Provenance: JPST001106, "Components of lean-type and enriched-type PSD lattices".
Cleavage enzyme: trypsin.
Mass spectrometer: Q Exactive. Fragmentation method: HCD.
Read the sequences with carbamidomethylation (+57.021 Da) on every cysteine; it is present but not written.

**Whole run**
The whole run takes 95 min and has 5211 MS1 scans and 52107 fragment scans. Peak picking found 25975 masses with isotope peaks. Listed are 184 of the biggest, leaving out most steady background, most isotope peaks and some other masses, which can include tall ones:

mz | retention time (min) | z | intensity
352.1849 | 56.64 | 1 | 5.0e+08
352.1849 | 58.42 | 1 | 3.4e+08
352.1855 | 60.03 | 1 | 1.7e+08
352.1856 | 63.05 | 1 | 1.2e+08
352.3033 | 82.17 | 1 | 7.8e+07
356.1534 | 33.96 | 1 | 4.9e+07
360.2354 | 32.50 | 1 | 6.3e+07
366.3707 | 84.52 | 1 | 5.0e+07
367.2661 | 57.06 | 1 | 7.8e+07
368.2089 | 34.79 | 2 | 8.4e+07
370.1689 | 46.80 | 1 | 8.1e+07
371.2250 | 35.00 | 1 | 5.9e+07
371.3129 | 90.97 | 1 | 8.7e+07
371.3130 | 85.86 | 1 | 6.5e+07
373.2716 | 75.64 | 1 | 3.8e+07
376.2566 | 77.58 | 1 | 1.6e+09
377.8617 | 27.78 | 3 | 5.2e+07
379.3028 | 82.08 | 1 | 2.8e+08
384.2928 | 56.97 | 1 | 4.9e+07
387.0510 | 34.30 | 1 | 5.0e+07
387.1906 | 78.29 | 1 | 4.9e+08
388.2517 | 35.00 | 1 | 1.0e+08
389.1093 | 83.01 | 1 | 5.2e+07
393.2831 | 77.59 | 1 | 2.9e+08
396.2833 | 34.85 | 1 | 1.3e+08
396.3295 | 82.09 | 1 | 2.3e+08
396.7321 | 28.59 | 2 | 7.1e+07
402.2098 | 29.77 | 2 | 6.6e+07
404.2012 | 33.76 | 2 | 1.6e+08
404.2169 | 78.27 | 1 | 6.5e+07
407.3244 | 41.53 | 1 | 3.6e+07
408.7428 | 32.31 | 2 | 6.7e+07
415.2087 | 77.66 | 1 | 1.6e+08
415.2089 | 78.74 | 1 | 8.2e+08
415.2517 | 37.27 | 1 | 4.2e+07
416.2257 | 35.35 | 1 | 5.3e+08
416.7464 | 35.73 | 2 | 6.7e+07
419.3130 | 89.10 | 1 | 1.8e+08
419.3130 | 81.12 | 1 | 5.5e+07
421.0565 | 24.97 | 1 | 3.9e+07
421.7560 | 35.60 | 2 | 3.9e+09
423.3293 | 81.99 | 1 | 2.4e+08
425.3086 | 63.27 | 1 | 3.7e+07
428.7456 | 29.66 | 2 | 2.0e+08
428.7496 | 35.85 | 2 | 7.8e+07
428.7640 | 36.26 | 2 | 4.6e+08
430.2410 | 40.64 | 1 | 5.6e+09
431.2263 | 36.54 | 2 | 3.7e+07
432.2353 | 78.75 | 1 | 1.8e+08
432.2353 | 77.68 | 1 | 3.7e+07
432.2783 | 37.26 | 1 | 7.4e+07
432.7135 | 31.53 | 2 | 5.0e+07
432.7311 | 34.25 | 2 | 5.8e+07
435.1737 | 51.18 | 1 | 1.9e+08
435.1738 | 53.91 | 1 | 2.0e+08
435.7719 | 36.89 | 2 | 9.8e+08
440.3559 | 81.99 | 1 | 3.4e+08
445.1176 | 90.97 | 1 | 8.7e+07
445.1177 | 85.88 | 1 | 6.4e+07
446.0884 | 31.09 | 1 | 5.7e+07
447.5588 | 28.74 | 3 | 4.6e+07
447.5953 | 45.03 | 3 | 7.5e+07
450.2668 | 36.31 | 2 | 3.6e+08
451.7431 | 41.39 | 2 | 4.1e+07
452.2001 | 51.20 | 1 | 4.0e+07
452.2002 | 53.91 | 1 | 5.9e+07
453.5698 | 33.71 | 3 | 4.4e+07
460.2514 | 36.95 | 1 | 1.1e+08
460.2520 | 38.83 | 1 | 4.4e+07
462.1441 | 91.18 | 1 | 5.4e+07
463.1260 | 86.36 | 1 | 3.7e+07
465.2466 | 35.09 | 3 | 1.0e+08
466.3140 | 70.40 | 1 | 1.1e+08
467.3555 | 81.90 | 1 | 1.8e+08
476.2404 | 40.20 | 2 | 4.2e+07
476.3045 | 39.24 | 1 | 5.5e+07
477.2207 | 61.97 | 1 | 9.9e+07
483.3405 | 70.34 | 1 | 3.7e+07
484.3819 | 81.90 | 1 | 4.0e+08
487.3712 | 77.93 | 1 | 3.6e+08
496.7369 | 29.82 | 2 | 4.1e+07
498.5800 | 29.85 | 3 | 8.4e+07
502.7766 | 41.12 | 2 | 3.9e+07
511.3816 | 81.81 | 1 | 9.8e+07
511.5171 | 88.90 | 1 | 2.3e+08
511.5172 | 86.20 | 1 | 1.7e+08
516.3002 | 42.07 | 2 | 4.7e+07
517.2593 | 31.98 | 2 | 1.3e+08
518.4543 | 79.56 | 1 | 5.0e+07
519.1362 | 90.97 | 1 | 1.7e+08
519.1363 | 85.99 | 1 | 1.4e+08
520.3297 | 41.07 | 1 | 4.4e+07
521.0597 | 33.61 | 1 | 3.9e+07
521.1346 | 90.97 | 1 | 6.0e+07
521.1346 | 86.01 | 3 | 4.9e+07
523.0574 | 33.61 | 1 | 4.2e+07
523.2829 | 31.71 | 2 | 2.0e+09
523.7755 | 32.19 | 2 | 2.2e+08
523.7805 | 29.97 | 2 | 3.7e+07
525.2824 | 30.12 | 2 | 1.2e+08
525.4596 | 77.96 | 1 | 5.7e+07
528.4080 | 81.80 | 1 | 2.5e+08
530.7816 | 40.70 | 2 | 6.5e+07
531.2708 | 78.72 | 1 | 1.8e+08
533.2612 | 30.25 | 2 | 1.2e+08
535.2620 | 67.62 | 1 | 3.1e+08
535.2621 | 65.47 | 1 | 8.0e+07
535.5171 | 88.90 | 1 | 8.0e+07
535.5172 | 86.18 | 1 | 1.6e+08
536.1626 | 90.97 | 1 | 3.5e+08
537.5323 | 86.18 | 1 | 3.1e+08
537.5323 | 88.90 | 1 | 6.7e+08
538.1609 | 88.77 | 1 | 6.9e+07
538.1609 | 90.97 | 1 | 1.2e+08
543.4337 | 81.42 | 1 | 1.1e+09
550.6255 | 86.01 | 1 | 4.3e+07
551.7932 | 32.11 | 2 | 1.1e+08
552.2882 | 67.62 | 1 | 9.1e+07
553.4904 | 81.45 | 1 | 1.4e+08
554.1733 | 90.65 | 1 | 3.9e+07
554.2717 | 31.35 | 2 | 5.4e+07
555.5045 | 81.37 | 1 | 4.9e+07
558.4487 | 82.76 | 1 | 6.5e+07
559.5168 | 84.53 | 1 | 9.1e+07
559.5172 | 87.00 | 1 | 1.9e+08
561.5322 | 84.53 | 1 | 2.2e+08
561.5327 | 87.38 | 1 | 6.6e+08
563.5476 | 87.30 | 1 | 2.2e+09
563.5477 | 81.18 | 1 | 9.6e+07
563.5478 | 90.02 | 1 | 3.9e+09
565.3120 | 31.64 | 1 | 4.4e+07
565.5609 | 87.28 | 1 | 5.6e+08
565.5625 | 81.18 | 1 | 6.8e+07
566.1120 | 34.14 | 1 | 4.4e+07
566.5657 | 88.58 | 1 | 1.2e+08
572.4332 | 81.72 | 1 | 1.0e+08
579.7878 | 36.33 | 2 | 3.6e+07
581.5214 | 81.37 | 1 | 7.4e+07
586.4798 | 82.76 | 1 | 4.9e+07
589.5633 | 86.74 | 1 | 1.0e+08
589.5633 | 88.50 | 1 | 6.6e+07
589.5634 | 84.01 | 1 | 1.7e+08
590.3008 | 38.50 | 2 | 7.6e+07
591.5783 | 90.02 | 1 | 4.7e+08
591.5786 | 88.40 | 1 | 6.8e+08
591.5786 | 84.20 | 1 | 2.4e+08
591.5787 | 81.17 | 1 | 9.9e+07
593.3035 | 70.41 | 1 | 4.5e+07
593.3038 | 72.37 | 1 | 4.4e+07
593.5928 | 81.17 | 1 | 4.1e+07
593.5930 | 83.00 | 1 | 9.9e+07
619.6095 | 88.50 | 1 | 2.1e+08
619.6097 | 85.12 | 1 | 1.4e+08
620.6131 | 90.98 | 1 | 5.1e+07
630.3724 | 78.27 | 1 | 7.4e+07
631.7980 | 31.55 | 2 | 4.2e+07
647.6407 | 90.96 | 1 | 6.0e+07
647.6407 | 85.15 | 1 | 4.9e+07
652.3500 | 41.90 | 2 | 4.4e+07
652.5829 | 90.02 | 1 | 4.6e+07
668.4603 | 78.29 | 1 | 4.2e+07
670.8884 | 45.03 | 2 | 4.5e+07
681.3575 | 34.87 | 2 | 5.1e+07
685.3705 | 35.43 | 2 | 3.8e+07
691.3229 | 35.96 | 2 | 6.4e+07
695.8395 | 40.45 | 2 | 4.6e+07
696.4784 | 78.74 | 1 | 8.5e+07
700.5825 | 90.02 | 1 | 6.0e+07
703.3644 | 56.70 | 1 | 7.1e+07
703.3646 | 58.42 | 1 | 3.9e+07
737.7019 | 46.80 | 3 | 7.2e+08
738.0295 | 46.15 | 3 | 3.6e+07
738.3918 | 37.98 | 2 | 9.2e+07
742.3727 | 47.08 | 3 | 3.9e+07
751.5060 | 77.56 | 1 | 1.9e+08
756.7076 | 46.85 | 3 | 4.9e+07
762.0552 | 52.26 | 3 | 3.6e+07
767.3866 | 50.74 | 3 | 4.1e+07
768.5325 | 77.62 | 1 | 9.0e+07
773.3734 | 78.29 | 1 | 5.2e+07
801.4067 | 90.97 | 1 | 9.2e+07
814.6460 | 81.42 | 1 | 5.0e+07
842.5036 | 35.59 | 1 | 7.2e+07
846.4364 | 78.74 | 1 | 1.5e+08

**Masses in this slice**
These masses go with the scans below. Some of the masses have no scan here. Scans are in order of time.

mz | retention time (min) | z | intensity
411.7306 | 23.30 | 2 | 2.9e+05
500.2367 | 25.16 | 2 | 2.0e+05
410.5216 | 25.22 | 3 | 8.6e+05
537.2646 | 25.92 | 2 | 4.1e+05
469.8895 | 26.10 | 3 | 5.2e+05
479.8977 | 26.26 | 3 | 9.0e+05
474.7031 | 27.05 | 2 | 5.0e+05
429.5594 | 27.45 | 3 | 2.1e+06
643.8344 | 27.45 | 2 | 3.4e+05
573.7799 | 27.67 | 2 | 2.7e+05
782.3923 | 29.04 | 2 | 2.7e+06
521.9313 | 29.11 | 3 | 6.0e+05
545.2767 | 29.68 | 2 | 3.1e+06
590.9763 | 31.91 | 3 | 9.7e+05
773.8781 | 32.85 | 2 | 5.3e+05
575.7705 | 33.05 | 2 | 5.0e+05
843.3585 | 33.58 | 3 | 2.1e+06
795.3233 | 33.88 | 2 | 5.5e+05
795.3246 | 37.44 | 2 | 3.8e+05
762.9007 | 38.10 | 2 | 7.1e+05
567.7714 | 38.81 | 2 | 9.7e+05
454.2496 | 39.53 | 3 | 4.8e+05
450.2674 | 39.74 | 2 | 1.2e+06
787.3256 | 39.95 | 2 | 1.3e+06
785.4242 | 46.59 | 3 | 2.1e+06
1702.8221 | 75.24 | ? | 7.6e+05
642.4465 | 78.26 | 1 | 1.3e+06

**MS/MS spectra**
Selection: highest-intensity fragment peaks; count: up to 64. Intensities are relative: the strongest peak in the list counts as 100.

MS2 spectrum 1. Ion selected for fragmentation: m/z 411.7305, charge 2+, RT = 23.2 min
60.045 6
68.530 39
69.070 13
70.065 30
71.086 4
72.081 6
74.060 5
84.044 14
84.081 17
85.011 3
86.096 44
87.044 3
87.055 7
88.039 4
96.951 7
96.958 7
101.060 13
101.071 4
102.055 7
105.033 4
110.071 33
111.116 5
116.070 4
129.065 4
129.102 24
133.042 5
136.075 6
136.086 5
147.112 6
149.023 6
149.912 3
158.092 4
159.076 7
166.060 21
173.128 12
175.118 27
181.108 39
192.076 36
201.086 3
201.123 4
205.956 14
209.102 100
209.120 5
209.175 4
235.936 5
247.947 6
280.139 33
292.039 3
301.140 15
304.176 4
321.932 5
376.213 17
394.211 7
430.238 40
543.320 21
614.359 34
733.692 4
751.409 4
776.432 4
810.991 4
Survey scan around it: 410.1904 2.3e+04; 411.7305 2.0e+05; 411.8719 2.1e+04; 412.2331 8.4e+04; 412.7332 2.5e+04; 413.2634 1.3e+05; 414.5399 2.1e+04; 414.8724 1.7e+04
Peptide call: AHALPGTR (98%)
Fragment annotation: 175.118 -> y1; 430.238 -> y4; 543.320 -> y5; 614.359 -> y6; 751.409 -> y7; 376.213 -> y7^2; 209.102 -> b2; 280.139 -> b3; 158.092 -> y1-17; 181.108 -> a2; 159.076 -> internal GT; 70.065 -> imm. P; 74.060 -> imm. T; 86.096 -> imm. L/I; 110.071 -> imm. H

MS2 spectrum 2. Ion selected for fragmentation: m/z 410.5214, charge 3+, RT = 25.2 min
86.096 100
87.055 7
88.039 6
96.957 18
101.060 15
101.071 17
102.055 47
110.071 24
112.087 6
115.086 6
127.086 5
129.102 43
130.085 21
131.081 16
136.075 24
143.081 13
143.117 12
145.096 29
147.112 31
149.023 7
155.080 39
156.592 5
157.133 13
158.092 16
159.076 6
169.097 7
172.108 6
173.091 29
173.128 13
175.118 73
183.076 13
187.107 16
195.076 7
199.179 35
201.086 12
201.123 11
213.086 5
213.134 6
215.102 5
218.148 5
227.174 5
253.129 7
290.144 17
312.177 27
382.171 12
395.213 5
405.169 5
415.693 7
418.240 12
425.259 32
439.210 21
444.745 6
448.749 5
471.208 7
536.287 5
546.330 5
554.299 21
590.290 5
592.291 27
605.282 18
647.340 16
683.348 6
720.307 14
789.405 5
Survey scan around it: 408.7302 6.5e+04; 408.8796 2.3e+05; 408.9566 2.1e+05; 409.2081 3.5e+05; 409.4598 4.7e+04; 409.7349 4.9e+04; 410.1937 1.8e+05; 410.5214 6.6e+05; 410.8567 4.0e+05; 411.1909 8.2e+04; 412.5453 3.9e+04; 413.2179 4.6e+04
Peptide call: QAAEM(ox)EELHR (99%)
Fragment annotation: 175.118 -> y1; 312.177 -> y2; 156.592 -> y2^2; 425.259 -> y3; 213.134 -> y3^2; 554.299 -> y4; 683.348 -> y5; 415.693 -> y6^2; 158.092 -> y1-17; 536.287 -> y4-18; 471.208 -> y7-18^2; 183.076 -> b2-17; 253.129 -> b3-18; 382.171 -> b4-18; 101.071 -> a1; 172.108 -> a2; 86.096 -> imm. L/I; 102.055 -> imm. E; 110.071 -> imm. H; 112.087 -> imm. R-17

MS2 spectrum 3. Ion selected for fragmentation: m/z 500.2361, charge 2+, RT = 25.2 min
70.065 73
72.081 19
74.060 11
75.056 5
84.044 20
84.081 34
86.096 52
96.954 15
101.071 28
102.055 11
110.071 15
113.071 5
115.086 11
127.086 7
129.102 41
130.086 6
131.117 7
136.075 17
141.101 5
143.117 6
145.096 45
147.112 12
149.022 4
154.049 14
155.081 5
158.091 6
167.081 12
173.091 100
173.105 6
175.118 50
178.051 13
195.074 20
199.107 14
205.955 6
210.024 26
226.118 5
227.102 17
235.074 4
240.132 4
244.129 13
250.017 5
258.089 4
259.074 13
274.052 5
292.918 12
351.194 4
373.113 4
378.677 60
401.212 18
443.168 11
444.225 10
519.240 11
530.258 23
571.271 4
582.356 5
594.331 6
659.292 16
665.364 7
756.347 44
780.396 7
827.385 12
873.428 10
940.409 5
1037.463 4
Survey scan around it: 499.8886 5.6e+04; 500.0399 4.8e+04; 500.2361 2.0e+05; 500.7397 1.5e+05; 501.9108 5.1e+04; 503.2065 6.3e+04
Peptide call: TAAPEEPER (99%)
Fragment annotation: 175.118 -> y1; 401.212 -> y3; 530.258 -> y4; 659.292 -> y5; 756.347 -> y6; 378.677 -> y6^2; 827.385 -> y7; 173.091 -> b2; 244.129 -> b3; 158.091 -> y1-17; 155.081 -> b2-18; 226.118 -> b3-18; 74.060 -> a1; 145.096 -> a2; 199.107 -> internal PE-28; 227.102 -> internal PE; 240.132 -> internal AAP; 70.065 -> imm. P; 84.044 -> imm. E-18; 102.055 -> imm. E

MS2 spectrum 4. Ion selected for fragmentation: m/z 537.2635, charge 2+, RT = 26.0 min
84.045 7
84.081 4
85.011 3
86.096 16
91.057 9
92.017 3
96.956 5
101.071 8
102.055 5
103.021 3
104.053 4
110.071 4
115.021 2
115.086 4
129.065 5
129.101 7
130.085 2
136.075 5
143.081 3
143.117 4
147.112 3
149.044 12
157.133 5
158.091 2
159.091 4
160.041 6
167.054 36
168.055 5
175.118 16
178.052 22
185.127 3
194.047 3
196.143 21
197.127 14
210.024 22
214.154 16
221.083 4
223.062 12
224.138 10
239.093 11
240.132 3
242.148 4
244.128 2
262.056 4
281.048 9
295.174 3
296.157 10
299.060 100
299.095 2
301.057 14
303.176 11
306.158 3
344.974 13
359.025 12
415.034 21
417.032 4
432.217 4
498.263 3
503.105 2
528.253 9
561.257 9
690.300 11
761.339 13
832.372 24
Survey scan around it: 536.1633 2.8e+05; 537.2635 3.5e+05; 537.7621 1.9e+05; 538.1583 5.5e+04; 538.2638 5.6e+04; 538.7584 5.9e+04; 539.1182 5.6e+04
Peptide call: QLAAEEEQR (99%)
Fragment annotation: 175.118 -> y1; 303.176 -> y2; 432.217 -> y3; 561.257 -> y4; 690.300 -> y5; 761.339 -> y6; 832.372 -> y7; 242.148 -> b2; 158.091 -> y1-17; 224.138 -> b2-18; 295.174 -> b3-18; 296.157 -> b3-17; 101.071 -> a1; 214.154 -> a2; 528.253 -> parent-18^2; 84.045 -> imm. E-18; 86.096 -> imm. L/I; 102.055 -> imm. E

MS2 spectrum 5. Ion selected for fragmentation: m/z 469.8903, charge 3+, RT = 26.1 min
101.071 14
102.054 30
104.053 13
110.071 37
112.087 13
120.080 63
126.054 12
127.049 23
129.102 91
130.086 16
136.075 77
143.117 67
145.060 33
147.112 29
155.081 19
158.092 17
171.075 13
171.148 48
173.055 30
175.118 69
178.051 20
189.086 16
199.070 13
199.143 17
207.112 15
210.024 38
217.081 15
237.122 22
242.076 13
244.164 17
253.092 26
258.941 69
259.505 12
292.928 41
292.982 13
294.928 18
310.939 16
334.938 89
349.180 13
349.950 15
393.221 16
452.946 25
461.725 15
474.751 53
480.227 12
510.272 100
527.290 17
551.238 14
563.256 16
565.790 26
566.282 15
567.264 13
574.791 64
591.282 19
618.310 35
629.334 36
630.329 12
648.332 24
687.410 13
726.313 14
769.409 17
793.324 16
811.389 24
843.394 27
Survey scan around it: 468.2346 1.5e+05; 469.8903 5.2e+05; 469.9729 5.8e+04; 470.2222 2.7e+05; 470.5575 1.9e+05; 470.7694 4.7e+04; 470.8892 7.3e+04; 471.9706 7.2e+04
Peptide call: DGSEAYRPGTAQR (99%)
Fragment annotation: 175.118 -> y1; 629.334 -> y6; 393.221 -> y7^2; 474.751 -> y8^2; 510.272 -> y9^2; 574.791 -> y10^2; 618.310 -> y11^2; 173.055 -> b2; 158.092 -> y1-17; 565.790 -> y10-18^2; 566.282 -> y10-17^2; 242.076 -> b3-18; 145.060 -> a2; 101.071 -> imm. Q; 102.054 -> imm. E; 112.087 -> imm. R-17; 136.075 -> imm. Y

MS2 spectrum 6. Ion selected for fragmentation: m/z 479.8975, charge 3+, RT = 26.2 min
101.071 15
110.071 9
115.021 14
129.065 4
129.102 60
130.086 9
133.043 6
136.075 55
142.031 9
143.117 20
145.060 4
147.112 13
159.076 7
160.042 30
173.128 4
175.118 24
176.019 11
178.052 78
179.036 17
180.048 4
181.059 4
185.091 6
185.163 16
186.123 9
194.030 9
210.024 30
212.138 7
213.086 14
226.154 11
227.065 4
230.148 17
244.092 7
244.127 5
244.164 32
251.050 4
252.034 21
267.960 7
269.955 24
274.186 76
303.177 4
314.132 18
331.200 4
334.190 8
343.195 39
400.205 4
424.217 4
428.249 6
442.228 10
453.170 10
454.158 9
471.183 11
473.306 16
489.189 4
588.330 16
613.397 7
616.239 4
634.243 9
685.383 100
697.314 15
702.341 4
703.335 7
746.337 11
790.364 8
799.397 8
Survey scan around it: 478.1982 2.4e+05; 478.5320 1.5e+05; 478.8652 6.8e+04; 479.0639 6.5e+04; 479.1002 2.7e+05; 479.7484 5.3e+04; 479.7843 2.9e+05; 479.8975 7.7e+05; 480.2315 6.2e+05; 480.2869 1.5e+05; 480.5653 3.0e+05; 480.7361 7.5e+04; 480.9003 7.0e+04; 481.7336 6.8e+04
Peptide call: QDTGSYTPDTKPK (99%)
Fragment annotation: 147.112 -> y1; 244.164 -> y2; 473.306 -> y4; 588.330 -> y5; 685.383 -> y6; 343.195 -> y6^2; 244.092 -> b2; 489.189 -> b5; 129.102 -> y1-18; 130.086 -> y1-17; 226.154 -> y2-18; 334.190 -> y6-18^2; 227.065 -> b2-17; 471.183 -> b5-18; 634.243 -> b6-18; 101.071 -> a1; 314.132 -> internal TPD; 442.228 -> internal PDTK; 136.075 -> imm. Y

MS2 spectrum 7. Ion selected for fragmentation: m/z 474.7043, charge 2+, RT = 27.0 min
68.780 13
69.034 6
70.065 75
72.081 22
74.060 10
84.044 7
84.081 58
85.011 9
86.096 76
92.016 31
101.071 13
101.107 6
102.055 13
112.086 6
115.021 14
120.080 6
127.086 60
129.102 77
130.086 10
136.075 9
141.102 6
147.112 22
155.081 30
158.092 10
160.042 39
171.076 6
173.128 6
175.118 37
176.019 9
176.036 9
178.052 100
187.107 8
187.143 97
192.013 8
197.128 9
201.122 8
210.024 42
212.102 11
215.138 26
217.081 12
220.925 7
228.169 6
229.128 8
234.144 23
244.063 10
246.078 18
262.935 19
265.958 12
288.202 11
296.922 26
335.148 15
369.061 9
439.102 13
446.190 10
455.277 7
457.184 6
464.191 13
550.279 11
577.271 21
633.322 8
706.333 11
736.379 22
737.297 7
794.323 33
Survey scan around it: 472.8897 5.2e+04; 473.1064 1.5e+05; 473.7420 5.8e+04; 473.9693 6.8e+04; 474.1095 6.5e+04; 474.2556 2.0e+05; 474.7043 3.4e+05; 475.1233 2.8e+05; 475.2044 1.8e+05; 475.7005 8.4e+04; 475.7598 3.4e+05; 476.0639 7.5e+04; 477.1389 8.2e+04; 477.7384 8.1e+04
Peptide call: GPGCLECR (99%)
Fragment annotation: 175.118 -> y1; 335.148 -> y2; 464.191 -> y3; 577.271 -> y4; 737.297 -> y5; 794.323 -> y6; 446.190 -> y7^2; 155.081 -> b2; 212.102 -> b3; 158.092 -> y1-17; 127.086 -> a2; 70.065 -> imm. P; 84.044 -> imm. E-18; 86.096 -> imm. L/I; 102.055 -> imm. E; 112.086 -> imm. R-17

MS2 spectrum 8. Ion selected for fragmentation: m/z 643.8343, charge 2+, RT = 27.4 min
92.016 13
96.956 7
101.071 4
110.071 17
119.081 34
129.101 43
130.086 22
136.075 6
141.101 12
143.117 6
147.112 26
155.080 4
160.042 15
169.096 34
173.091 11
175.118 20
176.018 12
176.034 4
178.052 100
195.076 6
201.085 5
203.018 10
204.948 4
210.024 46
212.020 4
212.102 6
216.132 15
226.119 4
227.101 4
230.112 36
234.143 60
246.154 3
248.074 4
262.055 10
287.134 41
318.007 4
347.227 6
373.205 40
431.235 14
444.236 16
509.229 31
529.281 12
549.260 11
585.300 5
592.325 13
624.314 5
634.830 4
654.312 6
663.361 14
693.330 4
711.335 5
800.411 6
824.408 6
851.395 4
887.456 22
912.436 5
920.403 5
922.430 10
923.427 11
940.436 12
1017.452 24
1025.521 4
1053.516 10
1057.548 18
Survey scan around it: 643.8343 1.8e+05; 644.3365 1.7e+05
Peptide call: TQGLSHASSAISK (99%)
Fragment annotation: 147.112 -> y1; 234.143 -> y2; 347.227 -> y3; 592.325 -> y6; 663.361 -> y7; 800.411 -> y8; 887.456 -> y9; 444.236 -> y9^2; 1057.548 -> y11; 529.281 -> y11^2; 230.112 -> b2; 287.134 -> b3; 624.314 -> b6; 940.436 -> b10; 1053.516 -> b11; 129.101 -> y1-18; 130.086 -> y1-17; 216.132 -> y2-18; 212.102 -> b2-18; 851.395 -> b9-18; 922.430 -> b10-18; 923.427 -> b10-17; 634.830 -> parent-18^2; 101.071 -> imm. Q; 110.071 -> imm. H

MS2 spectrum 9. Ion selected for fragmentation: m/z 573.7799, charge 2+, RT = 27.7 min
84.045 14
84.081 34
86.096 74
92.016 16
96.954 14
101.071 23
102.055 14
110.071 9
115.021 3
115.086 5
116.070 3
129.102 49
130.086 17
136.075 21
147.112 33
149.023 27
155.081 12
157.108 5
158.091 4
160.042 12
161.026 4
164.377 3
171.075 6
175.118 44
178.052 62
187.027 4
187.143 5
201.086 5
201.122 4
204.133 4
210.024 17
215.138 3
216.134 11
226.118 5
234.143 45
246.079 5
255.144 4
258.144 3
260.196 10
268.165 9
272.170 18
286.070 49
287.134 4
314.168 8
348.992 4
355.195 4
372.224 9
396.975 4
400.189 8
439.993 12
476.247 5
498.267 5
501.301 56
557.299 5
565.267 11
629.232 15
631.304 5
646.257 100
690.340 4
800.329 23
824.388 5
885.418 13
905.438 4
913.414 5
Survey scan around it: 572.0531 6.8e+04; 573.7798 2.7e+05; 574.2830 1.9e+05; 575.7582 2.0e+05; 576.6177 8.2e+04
Peptide call: RQDMDPGLSK (98%)
Fragment annotation: 147.112 -> y1; 234.143 -> y2; 501.301 -> y5; 400.189 -> b3; 646.257 -> b5; 800.329 -> b7; 913.414 -> b8; 129.102 -> y1-18; 130.086 -> y1-17; 216.134 -> y2-18; 629.232 -> b5-17; 885.418 -> a8; 565.267 -> parent-17^2; 258.144 -> internal GLS; 268.165 -> internal PGL; 355.195 -> internal PGLS; 84.045 -> imm. Q-17; 84.081 -> imm. K-17; 86.096 -> imm. L/I; 101.071 -> imm. Q

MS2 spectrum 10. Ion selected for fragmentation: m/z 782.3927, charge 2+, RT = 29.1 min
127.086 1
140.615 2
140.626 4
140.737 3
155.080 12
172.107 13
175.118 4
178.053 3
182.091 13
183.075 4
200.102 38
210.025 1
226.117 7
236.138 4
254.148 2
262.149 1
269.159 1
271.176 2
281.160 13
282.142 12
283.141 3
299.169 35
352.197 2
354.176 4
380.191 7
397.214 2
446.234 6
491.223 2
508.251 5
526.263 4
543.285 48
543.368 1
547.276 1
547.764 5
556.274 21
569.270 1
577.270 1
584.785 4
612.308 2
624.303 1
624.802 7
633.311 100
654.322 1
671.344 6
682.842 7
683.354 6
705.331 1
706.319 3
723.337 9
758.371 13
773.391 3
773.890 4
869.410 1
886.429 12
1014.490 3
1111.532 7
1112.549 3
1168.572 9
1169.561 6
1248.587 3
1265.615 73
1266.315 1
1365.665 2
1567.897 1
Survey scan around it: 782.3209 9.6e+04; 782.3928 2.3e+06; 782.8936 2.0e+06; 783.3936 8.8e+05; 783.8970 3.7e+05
Peptide call: QAVPGPQQSQPPSSR (99%)
Fragment annotation: 175.118 -> y1; 262.149 -> y2; 446.234 -> y4; 543.285 -> y5; 671.344 -> y6; 758.371 -> y7; 886.429 -> y8; 1014.490 -> y9; 1111.532 -> y10; 556.274 -> y10^2; 1168.572 -> y11; 584.785 -> y11^2; 1265.615 -> y12; 633.311 -> y12^2; 682.842 -> y13^2; 200.102 -> b2; 299.169 -> b3; 526.263 -> y5-17; 654.322 -> y6-17; 869.410 -> y8-17; 547.764 -> y10-17^2; 1248.587 -> y12-17; 624.303 -> y12-18^2; 624.802 -> y12-17^2; 182.091 -> b2-18; 183.075 -> b2-17; 281.160 -> b3-18; 282.142 -> b3-17; 172.107 -> a2; 271.176 -> a3; 773.391 -> parent-18^2; 127.086 -> internal PG-28; 155.080 -> internal PG; 226.117 -> internal PQ; 254.148 -> internal VPG; 354.176 -> internal PQQ; 380.191 -> internal PGPQ; 508.251 -> internal PGPQQ; 773.890 -> parent-18^2+i

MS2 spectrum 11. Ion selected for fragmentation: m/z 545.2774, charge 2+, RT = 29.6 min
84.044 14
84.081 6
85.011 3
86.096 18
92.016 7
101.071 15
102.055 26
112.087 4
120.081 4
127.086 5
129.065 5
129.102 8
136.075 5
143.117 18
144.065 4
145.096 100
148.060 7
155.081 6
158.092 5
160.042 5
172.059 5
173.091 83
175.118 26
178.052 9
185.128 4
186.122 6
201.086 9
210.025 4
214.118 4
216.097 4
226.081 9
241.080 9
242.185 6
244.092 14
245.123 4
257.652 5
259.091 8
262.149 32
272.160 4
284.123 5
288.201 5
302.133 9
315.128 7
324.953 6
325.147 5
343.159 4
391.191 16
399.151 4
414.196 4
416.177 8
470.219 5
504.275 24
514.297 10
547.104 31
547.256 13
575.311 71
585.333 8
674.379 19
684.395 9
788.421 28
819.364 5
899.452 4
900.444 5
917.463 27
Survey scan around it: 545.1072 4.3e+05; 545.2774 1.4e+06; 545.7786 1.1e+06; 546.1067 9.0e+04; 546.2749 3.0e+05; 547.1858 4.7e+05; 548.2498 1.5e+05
Peptide call: TAENVAIESR (99%)
Fragment annotation: 175.118 -> y1; 262.149 -> y2; 391.191 -> y3; 504.275 -> y4; 575.311 -> y5; 674.379 -> y6; 788.421 -> y7; 917.463 -> y8; 173.091 -> b2; 302.133 -> b3; 416.177 -> b4; 158.092 -> y1-17; 245.123 -> y2-17; 899.452 -> y8-18; 900.444 -> y8-17; 155.081 -> b2-18; 284.123 -> b3-18; 399.151 -> b4-17; 145.096 -> a2; 185.128 -> internal AI; 186.122 -> internal NV-28; 201.086 -> internal AE; 214.118 -> internal NV; 216.097 -> internal EN-28; 226.081 -> internal EN-18; 244.092 -> internal EN; 315.128 -> internal AEN; 325.147 -> internal ENV-18; 343.159 -> internal ENV; 414.196 -> internal AENV; 84.044 -> imm. E-18; 86.096 -> imm. L/I; 102.055 -> imm. E; 112.087 -> imm. R-17

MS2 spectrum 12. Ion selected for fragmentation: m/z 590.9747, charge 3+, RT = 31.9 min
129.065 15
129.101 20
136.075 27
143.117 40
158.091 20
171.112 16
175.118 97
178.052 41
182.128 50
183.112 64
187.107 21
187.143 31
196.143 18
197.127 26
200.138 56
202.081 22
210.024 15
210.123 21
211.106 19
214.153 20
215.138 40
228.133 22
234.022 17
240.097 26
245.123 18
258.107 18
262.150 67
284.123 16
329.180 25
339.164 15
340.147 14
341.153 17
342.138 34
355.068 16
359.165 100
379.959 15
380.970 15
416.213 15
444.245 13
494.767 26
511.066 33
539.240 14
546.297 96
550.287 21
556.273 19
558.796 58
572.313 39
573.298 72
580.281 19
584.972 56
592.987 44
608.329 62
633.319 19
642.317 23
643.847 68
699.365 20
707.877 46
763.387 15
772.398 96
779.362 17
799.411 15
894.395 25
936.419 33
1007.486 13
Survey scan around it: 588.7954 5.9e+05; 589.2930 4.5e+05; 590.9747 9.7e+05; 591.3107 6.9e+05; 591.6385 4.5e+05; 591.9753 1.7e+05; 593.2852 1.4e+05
Peptide call: QVEQAVQTAPYR(me)GGPR (80%)
Fragment annotation: 175.118 -> y1; 444.245 -> y8^2; 494.767 -> y9^2; 558.796 -> y10^2; 608.329 -> y11^2; 643.847 -> y12^2; 707.877 -> y13^2; 772.398 -> y14^2; 228.133 -> b2; 556.273 -> b5; 158.091 -> y1-17; 799.411 -> y7-17; 550.287 -> y10-17^2; 699.365 -> y13-17^2; 763.387 -> y14-18^2; 210.123 -> b2-18; 211.106 -> b2-17; 339.164 -> b3-18; 340.147 -> b3-17; 539.240 -> b5-17; 200.138 -> a2; 329.180 -> a3; 584.972 -> parent-18^3; 143.117 -> internal AV-28; 171.112 -> internal AV; 240.097 -> internal EQ-18; 258.107 -> internal EQ; 136.075 -> imm. Y

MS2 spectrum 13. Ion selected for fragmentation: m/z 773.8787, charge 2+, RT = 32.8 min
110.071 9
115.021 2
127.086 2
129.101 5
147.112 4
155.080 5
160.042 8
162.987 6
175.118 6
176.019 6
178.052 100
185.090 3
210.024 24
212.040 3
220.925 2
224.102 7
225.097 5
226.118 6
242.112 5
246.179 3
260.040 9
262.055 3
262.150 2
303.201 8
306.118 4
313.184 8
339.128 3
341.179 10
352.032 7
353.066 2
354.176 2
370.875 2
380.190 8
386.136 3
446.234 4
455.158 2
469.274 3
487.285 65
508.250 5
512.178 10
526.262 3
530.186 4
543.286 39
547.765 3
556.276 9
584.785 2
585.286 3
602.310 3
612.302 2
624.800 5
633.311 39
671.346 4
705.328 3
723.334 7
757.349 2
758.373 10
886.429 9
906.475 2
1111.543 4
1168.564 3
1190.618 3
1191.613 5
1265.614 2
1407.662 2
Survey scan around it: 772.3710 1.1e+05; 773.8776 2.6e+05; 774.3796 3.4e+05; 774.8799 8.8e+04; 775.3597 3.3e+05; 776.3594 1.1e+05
Against scan 10, the neutral mass is about 17.03 Da lighter. Recurring here: scan 10's y7, y8, y10, y10^2, y11, y11^2, y12 and y12^2.
Peptide call: (pyro)-QAVPGPQQSQPPSSR (99%)
Fragment annotation: 175.118 -> y1; 262.150 -> y2; 446.234 -> y4; 543.286 -> y5; 671.346 -> y6; 758.373 -> y7; 886.429 -> y8; 1111.543 -> y10; 556.276 -> y10^2; 1168.564 -> y11; 584.785 -> y11^2; 1265.614 -> y12; 633.311 -> y12^2; 526.262 -> y5-17; 547.765 -> y10-17^2; 624.800 -> y12-17^2; 155.080 -> a2; 354.176 -> internal PQQ; 380.190 -> internal PGPQ; 508.250 -> internal PGPQQ; 585.286 -> y11^2+i

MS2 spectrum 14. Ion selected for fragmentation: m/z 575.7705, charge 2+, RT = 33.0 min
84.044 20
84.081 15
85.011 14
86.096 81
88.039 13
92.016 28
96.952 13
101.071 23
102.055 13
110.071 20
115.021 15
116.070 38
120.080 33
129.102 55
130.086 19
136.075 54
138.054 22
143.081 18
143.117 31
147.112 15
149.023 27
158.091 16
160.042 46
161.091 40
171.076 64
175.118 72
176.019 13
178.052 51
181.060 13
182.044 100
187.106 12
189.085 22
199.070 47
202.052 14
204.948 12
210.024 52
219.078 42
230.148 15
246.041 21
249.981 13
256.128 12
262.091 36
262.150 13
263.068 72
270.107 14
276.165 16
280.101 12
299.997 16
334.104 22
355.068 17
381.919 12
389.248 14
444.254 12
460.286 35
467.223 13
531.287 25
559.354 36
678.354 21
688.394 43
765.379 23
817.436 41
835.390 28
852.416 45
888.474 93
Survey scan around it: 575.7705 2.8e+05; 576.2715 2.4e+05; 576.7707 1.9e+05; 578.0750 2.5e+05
Peptide call: DM(ox)AEEVAITR (99%)
Fragment annotation: 175.118 -> y1; 276.165 -> y2; 389.248 -> y3; 460.286 -> y4; 559.354 -> y5; 688.394 -> y6; 817.436 -> y7; 888.474 -> y8; 263.068 -> b2; 334.104 -> b3; 158.091 -> y1-17; 199.070 -> b2-64; 270.107 -> b3-64; 88.039 -> a1; 84.044 -> imm. E-18; 86.096 -> imm. L/I; 102.055 -> imm. E

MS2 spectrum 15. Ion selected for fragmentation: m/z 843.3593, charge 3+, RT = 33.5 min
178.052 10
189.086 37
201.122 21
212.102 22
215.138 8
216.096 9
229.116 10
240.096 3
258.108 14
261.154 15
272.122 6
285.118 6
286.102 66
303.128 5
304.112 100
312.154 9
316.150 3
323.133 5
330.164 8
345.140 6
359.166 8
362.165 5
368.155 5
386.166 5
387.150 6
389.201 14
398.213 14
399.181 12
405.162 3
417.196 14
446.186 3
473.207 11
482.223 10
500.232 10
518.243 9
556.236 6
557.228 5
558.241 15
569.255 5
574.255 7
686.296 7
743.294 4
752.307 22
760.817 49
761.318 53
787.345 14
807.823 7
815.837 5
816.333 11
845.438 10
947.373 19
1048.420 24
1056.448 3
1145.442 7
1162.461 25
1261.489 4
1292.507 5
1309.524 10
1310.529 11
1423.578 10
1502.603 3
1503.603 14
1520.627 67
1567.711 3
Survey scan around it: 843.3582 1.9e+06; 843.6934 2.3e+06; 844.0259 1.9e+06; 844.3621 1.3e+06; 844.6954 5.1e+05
Peptide call: TSDLTSTSSQPNFNTCTQCHNK (99%)
Fragment annotation: 261.154 -> y2; 398.213 -> y3; 558.241 -> y4; 686.296 -> y5; 787.345 -> y6; 947.373 -> y7; 1048.420 -> y8; 1162.461 -> y9; 1309.524 -> y10; 1423.578 -> y11; 1520.627 -> y12; 760.817 -> y12^2; 1056.448 -> y18^2; 189.086 -> b2; 304.112 -> b3; 417.196 -> b4; 518.243 -> b5; 1145.442 -> y9-17; 1292.507 -> y10-17; 1502.603 -> y12-18; 1503.603 -> y12-17; 752.307 -> y12-17^2; 815.837 -> y13-18^2; 816.333 -> y13-17^2; 286.102 -> b3-18; 399.181 -> b4-18; 500.232 -> b5-18; 389.201 -> a4; 201.122 -> internal DL-28; 212.102 -> internal PN; 215.138 -> internal LT; 216.096 -> internal SQ; 229.116 -> internal DL; 285.118 -> internal SSQ-18; 303.128 -> internal SSQ; 312.154 -> internal DLT-18; 316.150 -> internal SDL; 330.164 -> internal DLT; 574.255 -> internal PNFNT; 761.318 -> y12^2+i; 1310.529 -> y10+i

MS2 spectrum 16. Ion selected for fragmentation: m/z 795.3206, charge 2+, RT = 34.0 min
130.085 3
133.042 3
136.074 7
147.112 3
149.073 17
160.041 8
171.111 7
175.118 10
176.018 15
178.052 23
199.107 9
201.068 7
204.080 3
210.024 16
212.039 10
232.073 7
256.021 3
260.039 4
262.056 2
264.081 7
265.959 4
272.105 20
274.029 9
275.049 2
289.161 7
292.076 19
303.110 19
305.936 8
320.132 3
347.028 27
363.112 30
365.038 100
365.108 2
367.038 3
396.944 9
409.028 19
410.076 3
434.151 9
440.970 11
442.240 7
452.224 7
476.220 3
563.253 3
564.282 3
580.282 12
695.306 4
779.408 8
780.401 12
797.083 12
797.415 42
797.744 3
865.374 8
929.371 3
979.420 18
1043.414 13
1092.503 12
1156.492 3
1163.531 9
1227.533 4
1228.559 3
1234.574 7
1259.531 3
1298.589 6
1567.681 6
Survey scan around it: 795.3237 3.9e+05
Peptide call: MCAALNSM(ox)DQYGGR (99%)
Fragment annotation: 175.118 -> y1; 289.161 -> y3; 452.224 -> y4; 580.282 -> y5; 695.306 -> y6; 929.371 -> y8; 1043.414 -> y9; 1156.492 -> y10; 1227.533 -> y11; 1298.589 -> y12; 292.076 -> b2; 363.112 -> b3; 434.151 -> b4; 563.253 -> y5-17; 865.374 -> y8-64; 979.420 -> y9-64; 1092.503 -> y10-64; 1163.531 -> y11-64; 1234.574 -> y12-64; 264.081 -> a2; 303.110 -> internal CAA; 133.042 -> imm. C(cam); 136.074 -> imm. Y

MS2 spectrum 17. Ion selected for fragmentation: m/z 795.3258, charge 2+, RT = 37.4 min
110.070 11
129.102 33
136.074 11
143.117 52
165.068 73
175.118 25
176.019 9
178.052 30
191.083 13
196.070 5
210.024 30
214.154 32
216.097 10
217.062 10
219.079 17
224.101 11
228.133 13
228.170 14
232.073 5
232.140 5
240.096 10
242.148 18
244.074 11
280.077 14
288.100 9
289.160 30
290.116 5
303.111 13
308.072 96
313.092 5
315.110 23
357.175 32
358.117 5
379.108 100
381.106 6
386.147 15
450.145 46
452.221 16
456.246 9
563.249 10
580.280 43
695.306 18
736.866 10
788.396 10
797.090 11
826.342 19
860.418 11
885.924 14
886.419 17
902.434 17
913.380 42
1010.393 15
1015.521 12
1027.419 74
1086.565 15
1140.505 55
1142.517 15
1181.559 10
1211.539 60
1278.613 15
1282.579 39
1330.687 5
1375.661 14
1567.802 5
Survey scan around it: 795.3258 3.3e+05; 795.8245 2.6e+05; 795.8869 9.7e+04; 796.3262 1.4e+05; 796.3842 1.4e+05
The same precursor as scan 16, but 3 min later. A modification may sit on another residue here, which would move the fragments between the two sites. The peaks in common include that scan's y1, y3, y4, y5 and y6.
Peptide call: M(ox)CAALNSMDQYGGR (99%)
Fragment annotation: 175.118 -> y1; 232.140 -> y2; 289.160 -> y3; 452.221 -> y4; 580.280 -> y5; 695.306 -> y6; 826.342 -> y7; 913.380 -> y8; 1027.419 -> y9; 1140.505 -> y10; 1211.539 -> y11; 1282.579 -> y12; 308.072 -> b2; 379.108 -> b3; 450.145 -> b4; 563.249 -> y5-17; 1010.393 -> y9-17; 244.074 -> b2-64; 315.110 -> b3-64; 386.147 -> b4-64; 280.077 -> a2; 191.083 -> internal SM-28; 219.079 -> internal SM; 228.133 -> internal LN; 232.073 -> internal CA; 303.111 -> internal CAA; 136.074 -> imm. Y

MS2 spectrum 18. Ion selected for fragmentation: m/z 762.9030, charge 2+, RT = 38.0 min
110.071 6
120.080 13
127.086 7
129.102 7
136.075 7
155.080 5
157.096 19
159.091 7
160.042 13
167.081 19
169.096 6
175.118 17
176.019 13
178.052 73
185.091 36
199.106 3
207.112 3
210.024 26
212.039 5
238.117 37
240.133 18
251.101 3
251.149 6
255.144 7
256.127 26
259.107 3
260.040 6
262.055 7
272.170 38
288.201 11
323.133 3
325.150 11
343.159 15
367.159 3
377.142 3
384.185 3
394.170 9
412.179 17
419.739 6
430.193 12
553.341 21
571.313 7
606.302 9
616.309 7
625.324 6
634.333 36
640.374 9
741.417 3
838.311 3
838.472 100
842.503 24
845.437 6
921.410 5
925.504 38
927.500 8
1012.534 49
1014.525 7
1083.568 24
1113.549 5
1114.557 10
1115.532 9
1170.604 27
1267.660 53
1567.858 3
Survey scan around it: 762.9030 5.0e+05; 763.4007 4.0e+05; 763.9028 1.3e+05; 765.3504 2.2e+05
Peptide call: GSIPSASSPTSPALPR (99%)
Fragment annotation: 175.118 -> y1; 272.170 -> y2; 553.341 -> y5; 640.374 -> y6; 741.417 -> y7; 838.472 -> y8; 419.739 -> y8^2; 925.504 -> y9; 1012.534 -> y10; 1083.568 -> y11; 1170.604 -> y12; 1267.660 -> y13; 634.333 -> y13^2; 255.144 -> y2-17; 625.324 -> y13-18^2; 240.133 -> b3-18; 157.096 -> internal PS-28; 167.081 -> internal PS-18; 169.096 -> internal PA; 185.091 -> internal PS; 199.106 -> internal PT; 238.117 -> internal PSA-18; 256.127 -> internal PSA; 343.159 -> internal PSAS; 430.193 -> internal PSASS

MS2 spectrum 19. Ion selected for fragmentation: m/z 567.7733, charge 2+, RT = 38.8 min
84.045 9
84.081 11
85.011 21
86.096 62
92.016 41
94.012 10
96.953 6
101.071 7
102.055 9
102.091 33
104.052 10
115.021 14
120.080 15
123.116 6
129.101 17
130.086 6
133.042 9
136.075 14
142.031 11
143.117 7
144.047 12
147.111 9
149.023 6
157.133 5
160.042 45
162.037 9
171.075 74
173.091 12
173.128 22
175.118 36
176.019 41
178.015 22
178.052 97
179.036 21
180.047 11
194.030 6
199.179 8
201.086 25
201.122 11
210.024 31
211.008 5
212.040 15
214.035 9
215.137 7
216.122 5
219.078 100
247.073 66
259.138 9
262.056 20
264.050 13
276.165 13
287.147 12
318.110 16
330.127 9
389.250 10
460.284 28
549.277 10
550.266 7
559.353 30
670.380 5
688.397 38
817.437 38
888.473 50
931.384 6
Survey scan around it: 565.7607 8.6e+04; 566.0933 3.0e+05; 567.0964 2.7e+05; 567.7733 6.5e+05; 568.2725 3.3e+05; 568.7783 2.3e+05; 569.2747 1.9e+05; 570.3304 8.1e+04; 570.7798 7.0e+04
Compared with scan 14, this peptide measures about 15.99 Da lighter. Recurring here: scan 14's y1, y2, y3, y4, y5, y6, y7 and y8. Moved by the same mass: scan 14's b2 to 247.073, b3 to 318.110.
Peptide call: DMAEEVAITR (99%)
Fragment annotation: 175.118 -> y1; 276.165 -> y2; 389.250 -> y3; 460.284 -> y4; 559.353 -> y5; 688.397 -> y6; 817.437 -> y7; 888.473 -> y8; 247.073 -> b2; 318.110 -> b3; 259.138 -> y2-17; 670.380 -> y6-18; 219.078 -> a2; 330.127 -> internal AEE; 84.045 -> imm. E-18; 86.096 -> imm. L/I; 102.055 -> imm. E; 104.052 -> imm. M

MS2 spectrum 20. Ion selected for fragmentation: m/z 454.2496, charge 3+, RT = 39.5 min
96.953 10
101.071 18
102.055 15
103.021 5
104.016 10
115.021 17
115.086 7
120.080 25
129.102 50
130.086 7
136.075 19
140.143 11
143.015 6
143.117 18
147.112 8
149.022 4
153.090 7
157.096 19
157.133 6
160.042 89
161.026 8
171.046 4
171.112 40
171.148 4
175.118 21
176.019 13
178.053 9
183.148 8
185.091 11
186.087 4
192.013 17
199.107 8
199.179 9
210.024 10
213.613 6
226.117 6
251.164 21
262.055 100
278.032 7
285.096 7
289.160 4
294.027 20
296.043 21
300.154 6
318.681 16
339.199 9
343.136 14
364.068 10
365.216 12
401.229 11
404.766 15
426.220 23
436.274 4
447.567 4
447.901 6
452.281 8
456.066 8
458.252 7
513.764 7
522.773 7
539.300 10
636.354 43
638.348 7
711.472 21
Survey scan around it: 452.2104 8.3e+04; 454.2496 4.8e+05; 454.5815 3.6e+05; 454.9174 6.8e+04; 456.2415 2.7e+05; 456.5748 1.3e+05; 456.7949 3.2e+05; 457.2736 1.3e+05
Peptide call: SPQGLELPLHNR (90%)
Fragment annotation: 175.118 -> y1; 289.160 -> y2; 426.220 -> y3; 213.613 -> y3^2; 539.300 -> y4; 636.354 -> y5; 318.681 -> y5^2; 185.091 -> b2; 157.096 -> a2; 101.071 -> imm. Q; 102.055 -> imm. E

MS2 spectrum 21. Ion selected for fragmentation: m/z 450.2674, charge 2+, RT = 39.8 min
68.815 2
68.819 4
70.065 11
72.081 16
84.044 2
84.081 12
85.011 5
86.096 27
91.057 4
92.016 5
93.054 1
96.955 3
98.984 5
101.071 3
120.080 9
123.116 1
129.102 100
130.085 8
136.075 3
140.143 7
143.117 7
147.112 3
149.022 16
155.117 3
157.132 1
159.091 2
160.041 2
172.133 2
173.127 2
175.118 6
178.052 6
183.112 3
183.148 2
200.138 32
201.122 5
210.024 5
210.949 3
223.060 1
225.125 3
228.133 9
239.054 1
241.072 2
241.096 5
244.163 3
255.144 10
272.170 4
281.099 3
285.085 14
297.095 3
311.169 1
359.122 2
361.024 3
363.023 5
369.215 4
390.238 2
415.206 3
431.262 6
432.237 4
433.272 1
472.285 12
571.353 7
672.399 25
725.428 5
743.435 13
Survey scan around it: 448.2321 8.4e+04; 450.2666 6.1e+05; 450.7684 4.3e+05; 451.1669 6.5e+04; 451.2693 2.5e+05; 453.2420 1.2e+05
Peptide call: LNTVLSPR (40%); alternatively LTNVLSPR (30%)
The order of two neighbouring residues is in doubt.
Fragment annotation, assuming the first: 175.118 -> y1; 272.170 -> y2; 472.285 -> y4; 571.353 -> y5; 672.399 -> y6; 228.133 -> b2; 255.144 -> y2-17; 311.169 -> b3-18; 200.138 -> a2; 70.065 -> imm. P; 72.081 -> imm. V; 86.096 -> imm. L/I

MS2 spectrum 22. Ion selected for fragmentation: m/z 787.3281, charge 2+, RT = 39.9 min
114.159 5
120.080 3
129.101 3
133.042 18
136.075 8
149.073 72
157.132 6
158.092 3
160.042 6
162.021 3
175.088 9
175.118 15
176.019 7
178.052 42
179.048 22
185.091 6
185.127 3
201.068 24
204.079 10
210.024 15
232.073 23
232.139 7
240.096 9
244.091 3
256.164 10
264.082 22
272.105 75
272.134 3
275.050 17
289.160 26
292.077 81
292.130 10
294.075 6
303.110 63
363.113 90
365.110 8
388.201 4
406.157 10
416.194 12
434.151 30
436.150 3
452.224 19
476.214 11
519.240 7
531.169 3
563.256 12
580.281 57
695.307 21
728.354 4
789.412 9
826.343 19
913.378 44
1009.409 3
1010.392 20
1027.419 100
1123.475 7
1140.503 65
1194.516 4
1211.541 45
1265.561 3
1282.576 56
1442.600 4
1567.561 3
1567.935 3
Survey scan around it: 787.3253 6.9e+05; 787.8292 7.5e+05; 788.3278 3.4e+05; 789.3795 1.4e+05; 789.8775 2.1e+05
Against scan 16, the neutral mass is about 15.99 Da lighter. Recurring here: that scan's b2, b3, b4, y1, y3, y4, y5 and y6. Shifted by that mass: that scan's y8 to 913.378, y9 to 1027.419, y10 to 1140.503, y11 to 1211.541, y12 to 1282.576.
Peptide call: MCAALNSMDQYGGR (99%)
Fragment annotation: 175.118 -> y1; 232.139 -> y2; 289.160 -> y3; 452.224 -> y4; 580.281 -> y5; 695.307 -> y6; 826.343 -> y7; 913.378 -> y8; 1027.419 -> y9; 1140.503 -> y10; 1211.541 -> y11; 1282.576 -> y12; 1442.600 -> y13; 292.077 -> b2; 363.113 -> b3; 434.151 -> b4; 158.092 -> y1-17; 272.134 -> y3-17; 563.256 -> y5-17; 1009.409 -> y9-18; 1010.392 -> y9-17; 1123.475 -> y10-17; 1194.516 -> y11-17; 1265.561 -> y12-17; 264.082 -> a2; 406.157 -> a4; 157.132 -> internal AL-28; 185.127 -> internal AL; 204.079 -> internal CA-28; 232.073 -> internal CA; 244.091 -> internal DQ; 256.164 -> internal AAL; 303.110 -> internal CAA; 416.194 -> internal CAAL; 133.042 -> imm. C(cam); 136.075 -> imm. Y

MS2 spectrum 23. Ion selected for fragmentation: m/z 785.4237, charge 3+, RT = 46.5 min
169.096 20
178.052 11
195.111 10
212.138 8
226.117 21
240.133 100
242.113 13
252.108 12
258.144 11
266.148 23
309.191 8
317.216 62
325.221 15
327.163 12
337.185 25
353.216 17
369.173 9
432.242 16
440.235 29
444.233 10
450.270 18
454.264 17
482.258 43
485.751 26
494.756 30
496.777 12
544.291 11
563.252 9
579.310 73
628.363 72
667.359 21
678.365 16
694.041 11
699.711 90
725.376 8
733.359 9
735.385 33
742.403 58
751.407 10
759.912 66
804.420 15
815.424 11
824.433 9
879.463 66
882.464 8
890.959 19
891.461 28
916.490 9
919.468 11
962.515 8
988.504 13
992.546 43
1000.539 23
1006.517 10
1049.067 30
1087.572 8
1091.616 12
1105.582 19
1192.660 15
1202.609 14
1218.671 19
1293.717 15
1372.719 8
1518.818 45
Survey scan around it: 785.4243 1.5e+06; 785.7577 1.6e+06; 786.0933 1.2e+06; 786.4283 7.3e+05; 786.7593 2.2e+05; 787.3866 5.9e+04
Peptide call: GSLPPAALEPQTTVIHNPVDGIK (99%)
Fragment annotation: 317.216 -> y3; 432.242 -> y4; 628.363 -> y6; 742.403 -> y7; 879.463 -> y8; 440.235 -> y8^2; 992.546 -> y9; 496.777 -> y9^2; 1091.616 -> y10; 1192.660 -> y11; 1293.717 -> y12; 1518.818 -> y14; 759.912 -> y14^2; 824.433 -> y15^2; 916.490 -> y17^2; 1000.539 -> y19^2; 1049.067 -> y20^2; 699.711 -> y20^3; 258.144 -> b3; 725.376 -> y7-17; 815.424 -> y15-18^2; 240.133 -> b3-18; 337.185 -> b4-18; 169.096 -> internal PA; 195.111 -> internal PP; 226.117 -> internal PQ; 252.108 -> internal HN; 266.148 -> internal PPA; 327.163 -> internal PQT; 353.216 -> internal PAAL; 369.173 -> internal PVDG; 450.270 -> internal PPAAL; 482.258 -> internal PAALE; 579.310 -> internal PPAALE

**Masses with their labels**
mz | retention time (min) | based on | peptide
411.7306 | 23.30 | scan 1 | AHALPGTR
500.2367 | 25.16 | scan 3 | TAAPEEPER
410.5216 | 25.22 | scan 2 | QAAEM(ox)EELHR
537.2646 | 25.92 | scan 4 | QLAAEEEQR
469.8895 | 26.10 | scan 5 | DGSEAYRPGTAQR
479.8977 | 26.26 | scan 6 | QDTGSYTPDTKPK
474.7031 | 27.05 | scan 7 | GPGCLECR
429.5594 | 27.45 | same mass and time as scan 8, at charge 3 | TQGLSHASSAISK
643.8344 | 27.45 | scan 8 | TQGLSHASSAISK
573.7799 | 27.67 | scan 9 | RQDMDPGLSK
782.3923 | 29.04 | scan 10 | QAVPGPQQSQPPSSR
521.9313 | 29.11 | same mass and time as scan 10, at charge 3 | QAVPGPQQSQPPSSR
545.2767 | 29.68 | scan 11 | TAENVAIESR
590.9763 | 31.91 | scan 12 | QVEQAVQTAPYR(me)GGPR (uncertain)
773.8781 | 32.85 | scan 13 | (pyro)-QAVPGPQQSQPPSSR
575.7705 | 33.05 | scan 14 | DM(ox)AEEVAITR
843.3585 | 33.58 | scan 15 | TSDLTSTSSQPNFNTCTQCHNK
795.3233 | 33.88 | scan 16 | MCAALNSM(ox)DQYGGR
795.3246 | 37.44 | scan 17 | M(ox)CAALNSMDQYGGR
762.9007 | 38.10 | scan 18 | GSIPSASSPTSPALPR
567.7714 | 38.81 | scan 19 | DMAEEVAITR
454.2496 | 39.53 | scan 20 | SPQGLELPLHNR
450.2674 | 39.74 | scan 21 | LNTVLSPR (only a guess)
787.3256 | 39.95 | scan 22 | MCAALNSMDQYGGR
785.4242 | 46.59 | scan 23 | GSLPPAALEPQTTVIHNPVDGIK
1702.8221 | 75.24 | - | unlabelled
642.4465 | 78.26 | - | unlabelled